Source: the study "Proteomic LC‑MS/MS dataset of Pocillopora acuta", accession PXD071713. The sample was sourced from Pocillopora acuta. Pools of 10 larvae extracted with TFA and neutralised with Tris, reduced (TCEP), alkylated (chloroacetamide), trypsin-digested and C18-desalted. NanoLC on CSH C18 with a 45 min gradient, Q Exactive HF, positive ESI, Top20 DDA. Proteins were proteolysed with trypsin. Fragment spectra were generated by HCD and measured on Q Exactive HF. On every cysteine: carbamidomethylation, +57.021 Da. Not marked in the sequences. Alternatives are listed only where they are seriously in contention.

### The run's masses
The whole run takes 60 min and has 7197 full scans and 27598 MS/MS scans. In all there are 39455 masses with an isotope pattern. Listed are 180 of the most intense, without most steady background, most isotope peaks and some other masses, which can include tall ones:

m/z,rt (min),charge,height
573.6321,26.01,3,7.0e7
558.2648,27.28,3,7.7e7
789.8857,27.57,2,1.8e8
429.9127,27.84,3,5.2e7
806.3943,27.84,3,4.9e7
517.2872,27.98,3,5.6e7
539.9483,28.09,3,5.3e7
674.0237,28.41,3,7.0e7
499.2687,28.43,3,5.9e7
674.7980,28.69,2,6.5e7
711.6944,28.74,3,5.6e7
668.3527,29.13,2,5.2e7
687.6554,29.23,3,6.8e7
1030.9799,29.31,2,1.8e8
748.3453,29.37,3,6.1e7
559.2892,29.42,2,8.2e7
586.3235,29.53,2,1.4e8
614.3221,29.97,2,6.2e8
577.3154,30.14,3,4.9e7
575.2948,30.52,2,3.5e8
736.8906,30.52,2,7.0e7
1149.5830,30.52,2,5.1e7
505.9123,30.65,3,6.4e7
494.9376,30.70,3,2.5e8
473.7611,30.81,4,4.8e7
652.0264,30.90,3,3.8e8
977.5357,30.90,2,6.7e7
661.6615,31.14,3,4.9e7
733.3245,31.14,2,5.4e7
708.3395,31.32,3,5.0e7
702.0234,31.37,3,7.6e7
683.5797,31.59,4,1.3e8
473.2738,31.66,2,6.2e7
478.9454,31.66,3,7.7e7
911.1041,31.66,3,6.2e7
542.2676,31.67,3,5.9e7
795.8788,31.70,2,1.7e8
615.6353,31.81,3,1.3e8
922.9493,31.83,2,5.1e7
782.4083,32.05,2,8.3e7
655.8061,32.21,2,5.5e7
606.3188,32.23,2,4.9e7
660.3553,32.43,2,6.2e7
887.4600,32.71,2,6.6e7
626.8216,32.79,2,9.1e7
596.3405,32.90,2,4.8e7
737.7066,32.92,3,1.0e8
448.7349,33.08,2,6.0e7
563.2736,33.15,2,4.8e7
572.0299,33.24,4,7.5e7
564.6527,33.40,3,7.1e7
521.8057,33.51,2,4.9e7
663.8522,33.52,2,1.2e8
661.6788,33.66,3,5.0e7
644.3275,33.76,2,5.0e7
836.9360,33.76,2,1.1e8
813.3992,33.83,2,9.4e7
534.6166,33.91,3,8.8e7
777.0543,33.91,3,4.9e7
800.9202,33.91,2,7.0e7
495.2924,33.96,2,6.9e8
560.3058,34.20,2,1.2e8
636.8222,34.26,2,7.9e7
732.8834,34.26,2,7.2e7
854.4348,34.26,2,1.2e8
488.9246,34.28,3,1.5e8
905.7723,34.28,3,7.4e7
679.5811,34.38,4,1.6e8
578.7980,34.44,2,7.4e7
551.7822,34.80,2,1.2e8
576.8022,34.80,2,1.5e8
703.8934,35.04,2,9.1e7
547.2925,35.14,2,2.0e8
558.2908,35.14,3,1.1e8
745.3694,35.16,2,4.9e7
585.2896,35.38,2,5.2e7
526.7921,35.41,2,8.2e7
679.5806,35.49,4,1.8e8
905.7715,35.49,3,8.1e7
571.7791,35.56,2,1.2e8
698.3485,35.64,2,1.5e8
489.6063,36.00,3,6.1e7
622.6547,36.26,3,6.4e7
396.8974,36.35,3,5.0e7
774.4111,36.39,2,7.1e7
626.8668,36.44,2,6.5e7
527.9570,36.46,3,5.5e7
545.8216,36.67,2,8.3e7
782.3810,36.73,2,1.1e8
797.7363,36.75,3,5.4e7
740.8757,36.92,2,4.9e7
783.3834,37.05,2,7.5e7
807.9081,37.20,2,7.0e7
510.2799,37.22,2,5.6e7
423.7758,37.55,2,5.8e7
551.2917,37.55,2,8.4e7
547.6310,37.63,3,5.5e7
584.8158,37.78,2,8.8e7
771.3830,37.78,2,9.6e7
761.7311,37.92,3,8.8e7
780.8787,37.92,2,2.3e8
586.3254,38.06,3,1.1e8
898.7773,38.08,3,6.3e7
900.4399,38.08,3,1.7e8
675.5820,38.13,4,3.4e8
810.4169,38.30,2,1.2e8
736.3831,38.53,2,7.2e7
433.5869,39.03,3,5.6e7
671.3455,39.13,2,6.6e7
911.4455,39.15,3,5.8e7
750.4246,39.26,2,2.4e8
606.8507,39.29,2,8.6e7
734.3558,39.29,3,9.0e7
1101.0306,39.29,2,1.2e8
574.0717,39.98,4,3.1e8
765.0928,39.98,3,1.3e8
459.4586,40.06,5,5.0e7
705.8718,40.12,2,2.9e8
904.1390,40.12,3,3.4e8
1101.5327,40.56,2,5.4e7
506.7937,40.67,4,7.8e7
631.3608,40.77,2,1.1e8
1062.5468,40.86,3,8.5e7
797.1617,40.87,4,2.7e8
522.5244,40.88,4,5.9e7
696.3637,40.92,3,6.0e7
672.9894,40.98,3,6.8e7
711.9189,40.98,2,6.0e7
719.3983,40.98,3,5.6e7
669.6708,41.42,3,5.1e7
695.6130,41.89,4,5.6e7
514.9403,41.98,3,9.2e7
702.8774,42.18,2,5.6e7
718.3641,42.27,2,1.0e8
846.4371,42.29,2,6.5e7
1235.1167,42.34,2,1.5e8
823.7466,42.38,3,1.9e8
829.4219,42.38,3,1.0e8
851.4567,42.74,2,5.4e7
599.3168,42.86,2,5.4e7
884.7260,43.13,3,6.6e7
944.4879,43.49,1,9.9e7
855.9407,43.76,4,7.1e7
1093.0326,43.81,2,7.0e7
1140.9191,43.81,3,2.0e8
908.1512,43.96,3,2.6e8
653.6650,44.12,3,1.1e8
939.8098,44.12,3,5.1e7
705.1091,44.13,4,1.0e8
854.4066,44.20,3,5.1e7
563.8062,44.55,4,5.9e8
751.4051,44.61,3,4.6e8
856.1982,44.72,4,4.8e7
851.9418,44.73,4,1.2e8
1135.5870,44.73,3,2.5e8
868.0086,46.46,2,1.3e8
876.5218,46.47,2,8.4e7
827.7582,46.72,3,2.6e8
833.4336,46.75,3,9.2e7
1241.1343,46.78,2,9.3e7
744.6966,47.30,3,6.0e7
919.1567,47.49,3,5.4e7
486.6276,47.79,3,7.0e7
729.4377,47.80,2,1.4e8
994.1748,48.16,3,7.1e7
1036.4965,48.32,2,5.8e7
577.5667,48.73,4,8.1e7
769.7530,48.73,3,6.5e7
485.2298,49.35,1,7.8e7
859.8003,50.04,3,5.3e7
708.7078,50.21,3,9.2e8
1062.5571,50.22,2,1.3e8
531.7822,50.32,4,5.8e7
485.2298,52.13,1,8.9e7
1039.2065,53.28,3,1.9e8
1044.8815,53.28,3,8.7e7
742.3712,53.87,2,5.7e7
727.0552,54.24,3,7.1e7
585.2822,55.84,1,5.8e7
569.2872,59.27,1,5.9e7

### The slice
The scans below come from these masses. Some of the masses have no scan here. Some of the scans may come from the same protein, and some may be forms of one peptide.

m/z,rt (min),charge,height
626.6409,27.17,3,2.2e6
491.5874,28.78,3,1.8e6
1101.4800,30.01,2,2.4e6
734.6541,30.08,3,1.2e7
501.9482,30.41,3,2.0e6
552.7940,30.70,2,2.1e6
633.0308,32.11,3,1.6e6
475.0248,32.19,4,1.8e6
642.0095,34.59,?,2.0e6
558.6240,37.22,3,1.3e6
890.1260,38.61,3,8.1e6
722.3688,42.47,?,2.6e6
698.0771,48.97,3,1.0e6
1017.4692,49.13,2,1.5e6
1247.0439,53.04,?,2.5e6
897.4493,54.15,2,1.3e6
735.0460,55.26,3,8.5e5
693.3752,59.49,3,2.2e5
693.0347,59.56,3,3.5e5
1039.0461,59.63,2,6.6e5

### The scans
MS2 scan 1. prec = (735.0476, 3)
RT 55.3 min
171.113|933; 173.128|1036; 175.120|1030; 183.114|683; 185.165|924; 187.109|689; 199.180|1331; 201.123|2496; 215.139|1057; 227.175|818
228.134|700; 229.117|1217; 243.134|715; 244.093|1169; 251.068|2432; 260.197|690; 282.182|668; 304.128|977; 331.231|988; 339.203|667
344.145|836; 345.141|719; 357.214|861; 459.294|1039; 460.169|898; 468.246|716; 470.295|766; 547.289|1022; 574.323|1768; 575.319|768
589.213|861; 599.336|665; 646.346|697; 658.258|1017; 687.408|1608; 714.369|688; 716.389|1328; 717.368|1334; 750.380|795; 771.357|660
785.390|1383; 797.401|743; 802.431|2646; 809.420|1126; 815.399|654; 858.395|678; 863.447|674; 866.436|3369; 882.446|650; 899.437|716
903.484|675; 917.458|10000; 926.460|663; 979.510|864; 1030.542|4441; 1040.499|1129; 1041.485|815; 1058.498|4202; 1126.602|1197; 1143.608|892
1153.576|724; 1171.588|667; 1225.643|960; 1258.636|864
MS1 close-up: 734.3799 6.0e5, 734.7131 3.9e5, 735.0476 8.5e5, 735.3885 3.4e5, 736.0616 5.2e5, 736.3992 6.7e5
Top hit: LSVGLEDTQDLIDDLDQALK as its M+2 isotope (99%)
Matched peaks: [(171.113, "GL internal"), (173.128, "a2+"), (183.114, "b2-H2O+"), (187.109, "SV internal"), (199.180, "LI-CO internal"), (201.123, "b2+"), (215.139, "LE-CO internal"), (227.175, "LI internal"), (229.117, "DL internal"), (243.134, "LE internal"), (244.093, "QD internal"), (260.197, "y2+"), (282.182, "b3-H2O+"), (331.231, "y3+"), (339.203, "b4-H2O+"), (344.145, "IDD internal"), (345.141, "DTQ internal"), (357.214, "b4+"), (459.294, "y4+"), (460.169, "DTQD internal"), (470.295, "b5+"), (574.323, "y5+"), (599.336, "b6+"), (687.408, "y6+"), (714.369, "b7+"), (785.390, "y7-NH3+"), (797.401, "b8-H2O+"), (802.431, "y7+"), (815.399, "b8+"), (899.437, "y8-H2O+"), (917.458, "y8+"), (926.460, "b9-NH3+"), (1030.542, "y9+"), (1040.499, "b10-H2O+"), (1041.485, "b10-NH3+"), (1058.498, "b10+"), (1126.602, "y10-NH3+"), (1143.608, "y10+"), (1153.576, "b11-H2O+"), (1171.588, "b11+"), (1258.636, "y11+")]

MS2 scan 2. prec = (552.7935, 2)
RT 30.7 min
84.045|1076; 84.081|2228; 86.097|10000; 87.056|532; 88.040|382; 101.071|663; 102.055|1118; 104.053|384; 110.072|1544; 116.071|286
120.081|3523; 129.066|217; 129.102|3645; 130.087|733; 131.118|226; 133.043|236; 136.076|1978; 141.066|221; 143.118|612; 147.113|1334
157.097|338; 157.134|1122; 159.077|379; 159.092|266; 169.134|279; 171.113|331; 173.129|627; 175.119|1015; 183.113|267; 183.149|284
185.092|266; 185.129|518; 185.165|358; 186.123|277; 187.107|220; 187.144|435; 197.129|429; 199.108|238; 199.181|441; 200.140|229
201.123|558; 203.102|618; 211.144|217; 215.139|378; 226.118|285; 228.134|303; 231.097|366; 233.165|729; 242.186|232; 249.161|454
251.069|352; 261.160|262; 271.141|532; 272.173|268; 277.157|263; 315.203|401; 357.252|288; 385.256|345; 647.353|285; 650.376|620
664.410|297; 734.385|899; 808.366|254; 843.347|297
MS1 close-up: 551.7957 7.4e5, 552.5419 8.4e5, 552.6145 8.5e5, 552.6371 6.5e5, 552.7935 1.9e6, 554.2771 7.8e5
Top hit: VGNVSFDLPR as its M+1 isotope (60%) / something else (40%)
Matched peaks: [(86.097, "L/I immonium"), (87.056, "N immonium"), (88.040, "D immonium"), (120.081, "F immonium"), (129.102, "a2+"), (157.097, "b2+"), (175.119, "y1+"), (183.149, "LP-CO internal"), (187.107, "VS internal"), (211.144, "LP internal"), (271.141, "b3+"), (272.173, "y2+"), (385.256, "y3+"), (647.353, "y5+"), (734.385, "y6+")]

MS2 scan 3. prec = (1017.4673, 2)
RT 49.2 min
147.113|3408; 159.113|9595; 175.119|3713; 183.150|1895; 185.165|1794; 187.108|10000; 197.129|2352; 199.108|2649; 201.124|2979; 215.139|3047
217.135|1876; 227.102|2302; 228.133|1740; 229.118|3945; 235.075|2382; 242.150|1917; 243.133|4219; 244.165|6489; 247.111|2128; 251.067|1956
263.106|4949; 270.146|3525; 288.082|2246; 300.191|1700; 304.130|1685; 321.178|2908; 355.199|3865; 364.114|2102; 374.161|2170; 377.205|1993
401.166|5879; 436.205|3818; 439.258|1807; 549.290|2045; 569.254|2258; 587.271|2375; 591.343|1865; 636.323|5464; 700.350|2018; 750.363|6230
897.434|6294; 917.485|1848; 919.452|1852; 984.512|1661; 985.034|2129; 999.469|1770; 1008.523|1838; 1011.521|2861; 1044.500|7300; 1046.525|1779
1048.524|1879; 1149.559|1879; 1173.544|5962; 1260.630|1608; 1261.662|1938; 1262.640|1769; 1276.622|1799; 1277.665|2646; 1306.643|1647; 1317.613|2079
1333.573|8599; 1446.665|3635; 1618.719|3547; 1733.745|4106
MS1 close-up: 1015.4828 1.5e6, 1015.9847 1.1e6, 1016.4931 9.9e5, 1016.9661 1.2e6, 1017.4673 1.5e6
Top hit: SVIDGDLCEFFNSLDSSK as its M+1 isotope (99%)
Matched peaks: [(147.113, "y1+"), (159.113, "a2+"), (187.108, "b2+"), (201.124, "SL internal"), (229.118, "ID internal"), (288.082, "DGD internal"), (300.191, "b3+"), (321.178, "y3+"), (401.166, "IDGD internal"), (436.205, "y4+"), (549.290, "y5+"), (569.254, "b6-H2O+"), (587.271, "b6+"), (636.323, "y6+"), (700.350, "b7+"), (750.363, "y7+"), (897.434, "y8+"), (1044.500, "y9+"), (1173.544, "y10+"), (1333.573, "y11+"), (1446.665, "y12+"), (1618.719, "y14+"), (1733.745, "y15+")]

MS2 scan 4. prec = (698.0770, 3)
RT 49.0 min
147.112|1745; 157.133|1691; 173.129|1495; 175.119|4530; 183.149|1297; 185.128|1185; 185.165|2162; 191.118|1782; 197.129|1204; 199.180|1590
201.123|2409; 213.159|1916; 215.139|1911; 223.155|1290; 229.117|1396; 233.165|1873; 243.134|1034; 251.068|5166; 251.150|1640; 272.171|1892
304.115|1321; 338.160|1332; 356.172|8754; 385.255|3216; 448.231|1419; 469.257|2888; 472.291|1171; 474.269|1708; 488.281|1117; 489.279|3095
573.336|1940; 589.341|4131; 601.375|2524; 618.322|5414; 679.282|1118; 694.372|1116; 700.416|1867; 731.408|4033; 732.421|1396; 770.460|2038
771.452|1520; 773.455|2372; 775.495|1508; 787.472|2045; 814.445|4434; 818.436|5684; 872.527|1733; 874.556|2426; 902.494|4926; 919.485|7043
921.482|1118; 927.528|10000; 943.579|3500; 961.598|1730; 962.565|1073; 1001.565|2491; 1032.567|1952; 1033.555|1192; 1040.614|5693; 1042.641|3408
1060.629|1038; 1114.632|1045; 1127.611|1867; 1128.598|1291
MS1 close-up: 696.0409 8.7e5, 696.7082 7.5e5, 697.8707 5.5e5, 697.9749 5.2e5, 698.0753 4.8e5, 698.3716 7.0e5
Top hit: LVILHQAVSVITSLESQVR (99%)
Matched peaks: [(175.119, "y1+"), (185.165, "a2+"), (213.159, "b2+"), (472.291, "b9-H2O++"), (489.279, "y4+"), (618.322, "y5+"), (731.408, "y6+"), (775.495, "b7+"), (818.436, "y7+"), (874.556, "b8+"), (919.485, "y8+"), (943.579, "b9-H2O+"), (961.598, "b9+"), (1032.567, "y9+"), (1042.641, "b10-H2O+"), (1114.632, "y10-NH3+")]

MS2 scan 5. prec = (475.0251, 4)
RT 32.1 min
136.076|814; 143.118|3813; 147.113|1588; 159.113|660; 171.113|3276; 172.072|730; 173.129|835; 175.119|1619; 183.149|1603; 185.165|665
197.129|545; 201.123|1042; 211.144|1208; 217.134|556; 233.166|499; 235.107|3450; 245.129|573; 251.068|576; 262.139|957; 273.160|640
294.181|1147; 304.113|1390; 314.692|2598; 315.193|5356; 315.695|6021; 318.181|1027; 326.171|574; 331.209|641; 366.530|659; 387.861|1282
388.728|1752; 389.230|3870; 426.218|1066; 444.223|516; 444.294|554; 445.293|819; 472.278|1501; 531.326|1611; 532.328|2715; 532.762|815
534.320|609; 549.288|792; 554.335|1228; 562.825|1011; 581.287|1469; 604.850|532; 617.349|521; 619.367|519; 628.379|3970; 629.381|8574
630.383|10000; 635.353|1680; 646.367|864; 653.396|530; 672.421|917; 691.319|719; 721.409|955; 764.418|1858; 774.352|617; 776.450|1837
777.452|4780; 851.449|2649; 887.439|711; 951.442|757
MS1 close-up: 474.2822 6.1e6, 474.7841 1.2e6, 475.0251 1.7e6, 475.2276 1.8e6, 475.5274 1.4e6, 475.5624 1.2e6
Top hit: KLKVDEFITHTLPLDK (90%)
Matched peaks: [(147.113, "y1+"), (262.139, "y2+"), (472.278, "y4+"), (764.418, "y13++")]

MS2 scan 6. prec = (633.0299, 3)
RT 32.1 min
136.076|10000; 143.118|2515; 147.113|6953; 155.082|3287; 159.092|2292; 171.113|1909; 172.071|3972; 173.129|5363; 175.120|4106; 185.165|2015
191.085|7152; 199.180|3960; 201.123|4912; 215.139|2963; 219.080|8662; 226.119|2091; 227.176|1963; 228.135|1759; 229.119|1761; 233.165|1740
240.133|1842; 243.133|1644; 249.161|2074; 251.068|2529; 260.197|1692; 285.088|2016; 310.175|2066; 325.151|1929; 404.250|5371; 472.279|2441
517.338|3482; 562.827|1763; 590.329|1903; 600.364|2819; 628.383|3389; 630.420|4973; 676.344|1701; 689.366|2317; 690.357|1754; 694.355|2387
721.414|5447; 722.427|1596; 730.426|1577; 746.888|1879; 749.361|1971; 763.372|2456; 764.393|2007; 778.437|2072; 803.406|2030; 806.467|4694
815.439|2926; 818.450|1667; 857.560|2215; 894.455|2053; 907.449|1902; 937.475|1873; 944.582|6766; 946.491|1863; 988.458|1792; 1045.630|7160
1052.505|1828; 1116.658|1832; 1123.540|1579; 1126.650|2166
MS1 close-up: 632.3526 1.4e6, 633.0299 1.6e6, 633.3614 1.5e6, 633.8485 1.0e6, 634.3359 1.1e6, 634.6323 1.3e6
Top hit: unassigned

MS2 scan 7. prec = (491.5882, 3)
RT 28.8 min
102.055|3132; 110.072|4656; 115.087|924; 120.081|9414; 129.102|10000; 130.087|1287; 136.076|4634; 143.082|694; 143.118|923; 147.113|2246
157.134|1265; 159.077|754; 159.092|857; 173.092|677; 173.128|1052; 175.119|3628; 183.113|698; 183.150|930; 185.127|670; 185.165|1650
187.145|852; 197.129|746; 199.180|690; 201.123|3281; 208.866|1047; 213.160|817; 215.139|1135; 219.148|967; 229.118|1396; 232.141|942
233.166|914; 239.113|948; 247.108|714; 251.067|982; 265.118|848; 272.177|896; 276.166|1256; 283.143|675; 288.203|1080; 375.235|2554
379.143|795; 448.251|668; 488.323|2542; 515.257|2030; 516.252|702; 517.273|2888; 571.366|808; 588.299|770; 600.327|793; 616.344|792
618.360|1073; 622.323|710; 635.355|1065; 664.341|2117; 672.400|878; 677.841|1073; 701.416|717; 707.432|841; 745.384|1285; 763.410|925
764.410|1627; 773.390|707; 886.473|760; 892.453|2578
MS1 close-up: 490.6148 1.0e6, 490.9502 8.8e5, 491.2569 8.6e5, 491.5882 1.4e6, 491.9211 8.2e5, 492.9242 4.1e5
Top hit: VELTHFEQAIER as its M+1 isotope (99%)
Matched peaks: [(102.055, "E immonium"), (110.072, "H immonium"), (120.081, "F immonium"), (175.119, "y1+"), (201.123, "a2+"), (229.118, "b2+"), (515.257, "y8++"), (616.344, "y5+"), (622.323, "y10++"), (677.841, "y11-H2O++"), (745.384, "y6+"), (892.453, "y7+")]

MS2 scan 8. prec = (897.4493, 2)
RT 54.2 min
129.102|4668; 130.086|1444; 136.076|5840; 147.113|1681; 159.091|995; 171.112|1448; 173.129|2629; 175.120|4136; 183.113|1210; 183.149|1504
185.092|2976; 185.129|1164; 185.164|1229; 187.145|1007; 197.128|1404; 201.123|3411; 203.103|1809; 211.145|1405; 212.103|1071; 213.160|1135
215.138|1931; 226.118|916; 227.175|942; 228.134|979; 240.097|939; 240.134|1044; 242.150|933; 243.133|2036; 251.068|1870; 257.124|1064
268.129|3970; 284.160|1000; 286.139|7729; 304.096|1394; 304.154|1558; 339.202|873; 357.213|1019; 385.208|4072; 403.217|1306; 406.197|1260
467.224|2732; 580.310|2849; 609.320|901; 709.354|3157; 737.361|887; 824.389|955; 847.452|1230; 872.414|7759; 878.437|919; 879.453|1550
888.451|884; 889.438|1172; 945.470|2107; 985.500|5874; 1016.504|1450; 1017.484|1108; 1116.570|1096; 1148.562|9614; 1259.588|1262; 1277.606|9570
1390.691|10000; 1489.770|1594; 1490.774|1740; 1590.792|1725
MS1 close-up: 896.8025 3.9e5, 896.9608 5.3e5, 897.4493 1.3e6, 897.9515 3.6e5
Top hit: TTTVLEYLYELYER as its M+1 isotope (99%)
Matched peaks: [(136.076, "Y immonium"), (173.129, "TV-CO internal"), (175.120, "y1+"), (183.113, "TV-H2O internal"), (185.092, "b2-H2O+"), (185.164, "VL-CO internal"), (201.123, "TV internal"), (203.103, "b2+"), (213.160, "VL internal"), (215.138, "LE-CO internal"), (243.133, "LE internal"), (286.139, "b3-H2O+"), (304.154, "b3+"), (385.208, "b4-H2O+"), (403.217, "b4+"), (406.197, "LEY internal"), (467.224, "y3+"), (580.310, "y4+"), (709.354, "y5+"), (872.414, "y6+"), (888.451, "precursor-NH3++"), (985.500, "y7+"), (1148.562, "y8+"), (1259.588, "y9-H2O+"), (1277.606, "y9+"), (1390.691, "y10+"), (1590.792, "y12+")]

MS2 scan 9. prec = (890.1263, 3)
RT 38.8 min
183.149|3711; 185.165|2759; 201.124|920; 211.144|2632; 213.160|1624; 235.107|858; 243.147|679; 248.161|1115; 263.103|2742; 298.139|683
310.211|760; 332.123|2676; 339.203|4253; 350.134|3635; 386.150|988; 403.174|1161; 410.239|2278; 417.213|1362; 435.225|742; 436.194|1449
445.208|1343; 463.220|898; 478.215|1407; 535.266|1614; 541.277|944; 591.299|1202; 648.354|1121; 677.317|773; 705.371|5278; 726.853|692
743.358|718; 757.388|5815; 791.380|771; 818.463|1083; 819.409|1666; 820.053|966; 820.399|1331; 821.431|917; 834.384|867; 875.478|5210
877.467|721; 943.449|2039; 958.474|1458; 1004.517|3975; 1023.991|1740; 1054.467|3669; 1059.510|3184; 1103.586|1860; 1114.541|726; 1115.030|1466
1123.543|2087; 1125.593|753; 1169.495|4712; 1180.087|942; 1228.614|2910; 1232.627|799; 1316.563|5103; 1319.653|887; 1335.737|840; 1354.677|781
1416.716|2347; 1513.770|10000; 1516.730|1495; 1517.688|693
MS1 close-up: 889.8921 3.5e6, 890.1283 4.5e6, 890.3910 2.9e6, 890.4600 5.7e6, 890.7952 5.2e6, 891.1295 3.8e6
Top hit: VLPLQAMCNKPPSEVEGLGLVTCR (99%)
Matched peaks: [(183.149, "LP-CO internal"), (185.165, "a2+"), (201.124, "VT internal"), (211.144, "LP internal"), (213.160, "b2+"), (243.147, "NK internal"), (310.211, "b3+"), (339.203, "PLQ internal"), (403.174, "CNK internal"), (410.239, "PLQA internal"), (436.194, "y3+"), (535.266, "y4+"), (541.277, "PLQAM internal"), (648.354, "y5+"), (705.371, "y6+"), (757.388, "y14++"), (818.463, "y7+"), (819.409, "y22+++"), (821.431, "y15++"), (875.478, "y8+"), (958.474, "y17++"), (1004.517, "y9+"), (1023.991, "y18++"), (1059.510, "y19++"), (1103.586, "y10+"), (1114.541, "y20-H2O++"), (1115.030, "y20-NH3++"), (1123.543, "y20++"), (1180.087, "y21++"), (1228.614, "y22++"), (1232.627, "y11+"), (1319.653, "y12+"), (1416.716, "y13+"), (1513.770, "y14+")]
Likely also present: FDSLFDYGNELDDTK (2+, m/z 889.89): y2+ 248.161, b2+ 263.103, b3+ 350.134, b4+ 463.220, y4+ 478.215, y5+ 591.299, y7+ 834.384, y9+ 1054.467, y10+ 1169.495, y11+ 1316.563

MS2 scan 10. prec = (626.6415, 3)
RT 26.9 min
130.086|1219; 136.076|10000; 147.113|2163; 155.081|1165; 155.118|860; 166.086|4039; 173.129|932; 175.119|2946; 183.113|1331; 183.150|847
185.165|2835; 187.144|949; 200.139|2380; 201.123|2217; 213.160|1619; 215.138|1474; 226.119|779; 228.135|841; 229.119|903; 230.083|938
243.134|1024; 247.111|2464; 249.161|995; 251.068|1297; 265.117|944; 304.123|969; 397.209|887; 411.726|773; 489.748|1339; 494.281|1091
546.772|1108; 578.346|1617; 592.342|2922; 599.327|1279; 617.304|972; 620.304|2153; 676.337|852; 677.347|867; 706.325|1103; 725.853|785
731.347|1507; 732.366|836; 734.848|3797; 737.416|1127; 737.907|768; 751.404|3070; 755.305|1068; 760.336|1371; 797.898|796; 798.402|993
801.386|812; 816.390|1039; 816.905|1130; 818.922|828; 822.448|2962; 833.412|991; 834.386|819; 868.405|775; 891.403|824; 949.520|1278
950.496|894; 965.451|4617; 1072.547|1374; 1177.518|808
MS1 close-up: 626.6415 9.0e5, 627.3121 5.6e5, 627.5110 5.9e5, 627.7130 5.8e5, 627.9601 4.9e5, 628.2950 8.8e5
Top hit: VM[Oxidation]YPGLESYPQHELAK (90%)
Matched peaks: [(130.086, "y1-NH3+"), (136.076, "Y immonium"), (147.113, "y1+"), (183.113, "b2-CH4SO+"), (200.139, "y2-H2O+"), (201.123, "y2-NH3+"), (247.111, "b2+"), (397.209, "PGLE internal"), (411.726, "y7++"), (676.337, "PQHELA internal"), (677.347, "y12-H2O++"), (822.448, "y7+"), (1072.547, "y9+")]

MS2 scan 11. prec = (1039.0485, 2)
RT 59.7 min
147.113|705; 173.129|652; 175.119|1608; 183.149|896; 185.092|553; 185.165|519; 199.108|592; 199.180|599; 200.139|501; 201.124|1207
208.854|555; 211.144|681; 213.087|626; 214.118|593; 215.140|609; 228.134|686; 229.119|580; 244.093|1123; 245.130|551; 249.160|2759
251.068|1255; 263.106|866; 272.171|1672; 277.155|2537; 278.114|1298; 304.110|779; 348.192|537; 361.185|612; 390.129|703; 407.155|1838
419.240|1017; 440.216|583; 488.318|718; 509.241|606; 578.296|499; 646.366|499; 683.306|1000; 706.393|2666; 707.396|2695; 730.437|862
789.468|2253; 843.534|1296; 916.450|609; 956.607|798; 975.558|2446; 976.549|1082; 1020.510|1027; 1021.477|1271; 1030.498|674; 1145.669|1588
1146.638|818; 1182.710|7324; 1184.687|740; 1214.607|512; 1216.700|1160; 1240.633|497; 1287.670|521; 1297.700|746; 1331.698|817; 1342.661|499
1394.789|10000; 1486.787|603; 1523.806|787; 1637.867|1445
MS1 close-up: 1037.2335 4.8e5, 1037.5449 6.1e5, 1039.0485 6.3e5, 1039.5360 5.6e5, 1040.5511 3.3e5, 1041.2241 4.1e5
Top hit: YLYNEPDPEILLESLLR (99%)
Matched peaks: [(175.119, "y1+"), (249.160, "a2+"), (277.155, "b2+"), (407.155, "YNE internal"), (440.216, "b3+"), (488.318, "y4+"), (683.306, "b5+"), (730.437, "y6+"), (843.534, "y7+"), (956.607, "y8+"), (1182.710, "y10+"), (1394.789, "y12+"), (1523.806, "y13+"), (1637.867, "y14+")]

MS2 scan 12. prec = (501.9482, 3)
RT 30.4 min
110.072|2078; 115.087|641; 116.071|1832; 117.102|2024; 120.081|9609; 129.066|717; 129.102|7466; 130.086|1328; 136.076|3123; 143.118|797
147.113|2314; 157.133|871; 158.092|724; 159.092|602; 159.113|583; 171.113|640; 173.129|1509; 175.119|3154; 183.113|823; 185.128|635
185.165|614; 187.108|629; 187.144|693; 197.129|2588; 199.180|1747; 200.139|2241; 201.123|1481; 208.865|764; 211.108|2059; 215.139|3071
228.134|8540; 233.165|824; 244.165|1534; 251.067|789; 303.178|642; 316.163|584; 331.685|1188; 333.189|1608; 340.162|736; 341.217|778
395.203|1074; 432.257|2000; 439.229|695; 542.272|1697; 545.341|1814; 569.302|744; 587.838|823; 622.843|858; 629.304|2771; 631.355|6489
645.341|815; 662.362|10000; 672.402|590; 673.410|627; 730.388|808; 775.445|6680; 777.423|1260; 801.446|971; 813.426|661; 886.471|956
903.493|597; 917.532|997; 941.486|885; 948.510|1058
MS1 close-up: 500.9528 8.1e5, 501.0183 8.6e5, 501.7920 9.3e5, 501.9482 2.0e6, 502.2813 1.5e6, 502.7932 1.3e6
Top hit: EISTRPFQLVTGR (99%)
Matched peaks: [(120.081, "F immonium"), (158.092, "y1-NH3+"), (175.119, "y1+"), (215.139, "a2+"), (316.163, "y3-NH3+"), (333.189, "y3+"), (341.217, "QLV internal"), (432.257, "y4+"), (545.341, "y5+"), (569.302, "b5-H2O+"), (587.838, "y10++"), (622.843, "y11-NH3++"), (631.355, "y11++"), (813.426, "b7-H2O+"), (941.486, "b8-H2O+")]
Likely also present: YKPAGNVVNLFESNVKPK (4+, m/z 501.78): y1+ 147.113, y2+ 244.165, y6+ 672.402, b7+ 730.388, y7+ 801.446, y8+ 948.510

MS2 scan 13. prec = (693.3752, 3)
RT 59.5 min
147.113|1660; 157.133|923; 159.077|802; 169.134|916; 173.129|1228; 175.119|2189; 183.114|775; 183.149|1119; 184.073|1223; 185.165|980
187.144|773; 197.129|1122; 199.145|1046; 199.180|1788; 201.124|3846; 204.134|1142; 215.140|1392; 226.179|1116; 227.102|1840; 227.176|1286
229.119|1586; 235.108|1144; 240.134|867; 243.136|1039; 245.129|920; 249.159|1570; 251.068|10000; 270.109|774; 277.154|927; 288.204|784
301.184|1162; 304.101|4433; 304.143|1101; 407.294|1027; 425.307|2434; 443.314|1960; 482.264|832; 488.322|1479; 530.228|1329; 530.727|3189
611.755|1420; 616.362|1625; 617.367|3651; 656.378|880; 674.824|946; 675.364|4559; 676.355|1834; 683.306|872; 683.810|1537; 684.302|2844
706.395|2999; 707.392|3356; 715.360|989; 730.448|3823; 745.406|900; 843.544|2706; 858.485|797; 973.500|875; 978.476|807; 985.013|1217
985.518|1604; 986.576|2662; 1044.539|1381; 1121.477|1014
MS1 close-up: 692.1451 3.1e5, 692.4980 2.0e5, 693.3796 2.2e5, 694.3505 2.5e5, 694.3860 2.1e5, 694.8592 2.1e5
Top hit: YLYNEPDPEILLESLLR as its M+1 isotope (90%)
Matched peaks: [(175.119, "y1+"), (249.159, "a2+"), (277.154, "b2+"), (288.204, "y2+"), (488.322, "y4+"), (617.367, "y5+"), (683.306, "b5+"), (730.448, "y6+"), (843.544, "y7+"), (1121.477, "b9+")]

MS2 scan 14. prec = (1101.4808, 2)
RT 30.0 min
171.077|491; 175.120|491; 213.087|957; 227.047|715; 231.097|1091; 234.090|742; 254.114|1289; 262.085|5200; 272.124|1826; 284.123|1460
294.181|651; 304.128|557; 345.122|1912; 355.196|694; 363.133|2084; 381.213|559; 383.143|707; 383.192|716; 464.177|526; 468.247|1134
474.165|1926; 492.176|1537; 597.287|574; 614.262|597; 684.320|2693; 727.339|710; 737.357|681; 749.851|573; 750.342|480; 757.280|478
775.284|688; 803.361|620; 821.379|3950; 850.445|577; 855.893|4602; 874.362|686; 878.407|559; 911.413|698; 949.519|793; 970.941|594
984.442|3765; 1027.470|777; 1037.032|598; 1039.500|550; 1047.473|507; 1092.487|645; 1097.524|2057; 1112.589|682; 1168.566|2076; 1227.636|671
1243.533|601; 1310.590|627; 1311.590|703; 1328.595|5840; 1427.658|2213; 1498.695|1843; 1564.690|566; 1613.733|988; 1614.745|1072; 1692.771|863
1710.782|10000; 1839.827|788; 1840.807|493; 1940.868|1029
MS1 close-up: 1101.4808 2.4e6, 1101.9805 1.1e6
Top hit: TCTEPDAVCALYHSESSFK (99%)
Matched peaks: [(213.087, "PD internal"), (231.097, "TE internal"), (234.090, "a2+"), (262.085, "b2+"), (284.123, "PDA internal"), (294.181, "y2+"), (345.122, "b3-H2O+"), (363.133, "b3+"), (381.213, "y3+"), (383.192, "PDAV internal"), (468.247, "y4+"), (474.165, "b4-H2O+"), (492.176, "b4+"), (597.287, "y5+"), (614.262, "PDAVCA internal"), (684.320, "y6+"), (749.851, "y13++"), (757.280, "b7-H2O+"), (775.284, "b7+"), (803.361, "y7-H2O+"), (821.379, "y7+"), (855.893, "y15++"), (874.362, "b8+"), (911.413, "y16-H2O++"), (970.941, "y17++"), (984.442, "y8+"), (1097.524, "y9+"), (1168.566, "y10+"), (1310.590, "y11-H2O+"), (1311.590, "y11-H2O+ M+1"), (1328.595, "y11+"), (1427.658, "y12+"), (1498.695, "y13+"), (1613.733, "y14+"), (1614.745, "y14+ M+1"), (1692.771, "y15-H2O+"), (1710.782, "y15+"), (1839.827, "y16+"), (1940.868, "y17+")]

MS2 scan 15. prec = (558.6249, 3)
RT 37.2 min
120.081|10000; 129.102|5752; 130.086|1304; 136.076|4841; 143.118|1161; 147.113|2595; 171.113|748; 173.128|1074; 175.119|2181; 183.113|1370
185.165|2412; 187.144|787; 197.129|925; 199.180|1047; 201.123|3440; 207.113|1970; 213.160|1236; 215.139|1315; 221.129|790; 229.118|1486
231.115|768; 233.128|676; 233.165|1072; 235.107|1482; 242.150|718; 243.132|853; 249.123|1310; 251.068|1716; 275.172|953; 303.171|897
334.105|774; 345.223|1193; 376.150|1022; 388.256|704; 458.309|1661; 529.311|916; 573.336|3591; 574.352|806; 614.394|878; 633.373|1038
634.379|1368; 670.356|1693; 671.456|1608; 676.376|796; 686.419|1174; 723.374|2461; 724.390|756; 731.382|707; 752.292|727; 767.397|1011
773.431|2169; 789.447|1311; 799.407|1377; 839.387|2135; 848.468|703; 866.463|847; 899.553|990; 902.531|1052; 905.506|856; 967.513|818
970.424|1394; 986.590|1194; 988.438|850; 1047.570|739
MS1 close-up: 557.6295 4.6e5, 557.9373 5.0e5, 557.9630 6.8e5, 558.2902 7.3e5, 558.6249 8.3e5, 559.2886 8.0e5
Top hit: EVLDREDMIDLLGR (90%)
Matched peaks: [(175.119, "y1+"), (201.123, "a2+"), (229.118, "b2+"), (345.223, "y3+"), (458.309, "y4+"), (573.336, "y5+"), (686.419, "y6+"), (723.374, "y12++"), (839.387, "b7-H2O+"), (970.424, "b8-H2O+"), (988.438, "b8+")]

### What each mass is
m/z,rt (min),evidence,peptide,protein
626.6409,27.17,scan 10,VM[Oxidation]YPGLESYPQHELAK,cystathionine gamma-lyase (A0AAU9WFW6)
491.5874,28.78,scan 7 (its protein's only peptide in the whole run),VELTHFEQAIER as its M+1 isotope,AAA+ ATPase domain-containing protein (A0A3M6TS12) (rests on one peptide)
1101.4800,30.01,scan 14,TCTEPDAVCALYHSESSFK,UPAR/Ly6 domain-containing protein (A0A3M6UBA9)
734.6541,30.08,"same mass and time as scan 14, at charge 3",TCTEPDAVCALYHSESSFK,UPAR/Ly6 domain-containing protein (A0A3M6UBA9)
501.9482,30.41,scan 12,EISTRPFQLVTGR,S-(hydroxymethyl)glutathione dehydrogenase (A0A3M6ULV4)
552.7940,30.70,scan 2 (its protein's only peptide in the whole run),VGNVSFDLPR as its M+1 isotope (uncertain),"AAA+ ATPase domain-containing protein (A0A3M6TS12), if the peptide is right (rests on one peptide)"
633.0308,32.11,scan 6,unknown,-
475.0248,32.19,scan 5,KLKVDEFITHTLPLDK,S-(hydroxymethyl)glutathione dehydrogenase (A0A3M6ULV4)
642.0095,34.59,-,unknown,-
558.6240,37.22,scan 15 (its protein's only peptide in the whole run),EVLDREDMIDLLGR,AAA+ ATPase domain-containing protein (A0A3M6TS12) (rests on one peptide)
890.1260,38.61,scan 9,VLPLQAMCNKPPSEVEGLGLVTCR,UPAR/Ly6 domain-containing protein (A0A3M6UBA9)
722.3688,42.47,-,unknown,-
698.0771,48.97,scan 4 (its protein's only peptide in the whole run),LVILHQAVSVITSLESQVR,BHLH domain-containing protein (A0AAU9W7Q9) (rests on one peptide)
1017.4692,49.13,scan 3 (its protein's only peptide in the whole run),SVIDGDLCEFFNSLDSSK as its M+1 isotope,Splicing factor 3B subunit 3 (A0AAU9W2D1) (rests on one peptide)
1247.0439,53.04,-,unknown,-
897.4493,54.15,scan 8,TTTVLEYLYELYER as its M+1 isotope,a variant or close relative of Piwi-like protein 1 (A0A3M6V534)
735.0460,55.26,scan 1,LSVGLEDTQDLIDDLDQALK as its M+2 isotope,cystathionine gamma-lyase (A0AAU9WFW6)
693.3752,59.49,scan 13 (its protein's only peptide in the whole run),YLYNEPDPEILLESLLR as its M+1 isotope,Endoplasmic reticulum lectin 1 (A0A3M6UHS9) (rests on one peptide)
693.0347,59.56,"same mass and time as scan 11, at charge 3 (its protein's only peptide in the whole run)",YLYNEPDPEILLESLLR,Endoplasmic reticulum lectin 1 (A0A3M6UHS9) (rests on one peptide)
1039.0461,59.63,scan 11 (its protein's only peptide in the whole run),YLYNEPDPEILLESLLR,Endoplasmic reticulum lectin 1 (A0A3M6UHS9) (rests on one peptide)

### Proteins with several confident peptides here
- Scans 1 and 10: 2 peptides of cystathionine gamma-lyase (PMEA_00006801, A0AAU9WFW6, Pocillopora meandrina). These scans cover residues 317-332 and 404-423 of its 431 residues.
- Scans 5 and 12: 2 peptides of S-(hydroxymethyl)glutathione dehydrogenase (pdam_00022046, A0A3M6ULV4, Pocillopora damicornis). These scans cover residues 303-315 and 342-357 of its 432 residues.
- Scans 7 and 15: 2 peptides of AAA+ ATPase domain-containing protein (pdam_00002494, A0A3M6TS12, Pocillopora damicornis). These scans cover residues 511-522 and 705-718 of its 766 residues. Scan 2 may belong here too.
- Scans 9 and 14: 2 peptides of UPAR/Ly6 domain-containing protein (pdam_00017546, A0A3M6UBA9, Pocillopora damicornis). These scans cover residues 54-72 and 86-109 of its 121 residues.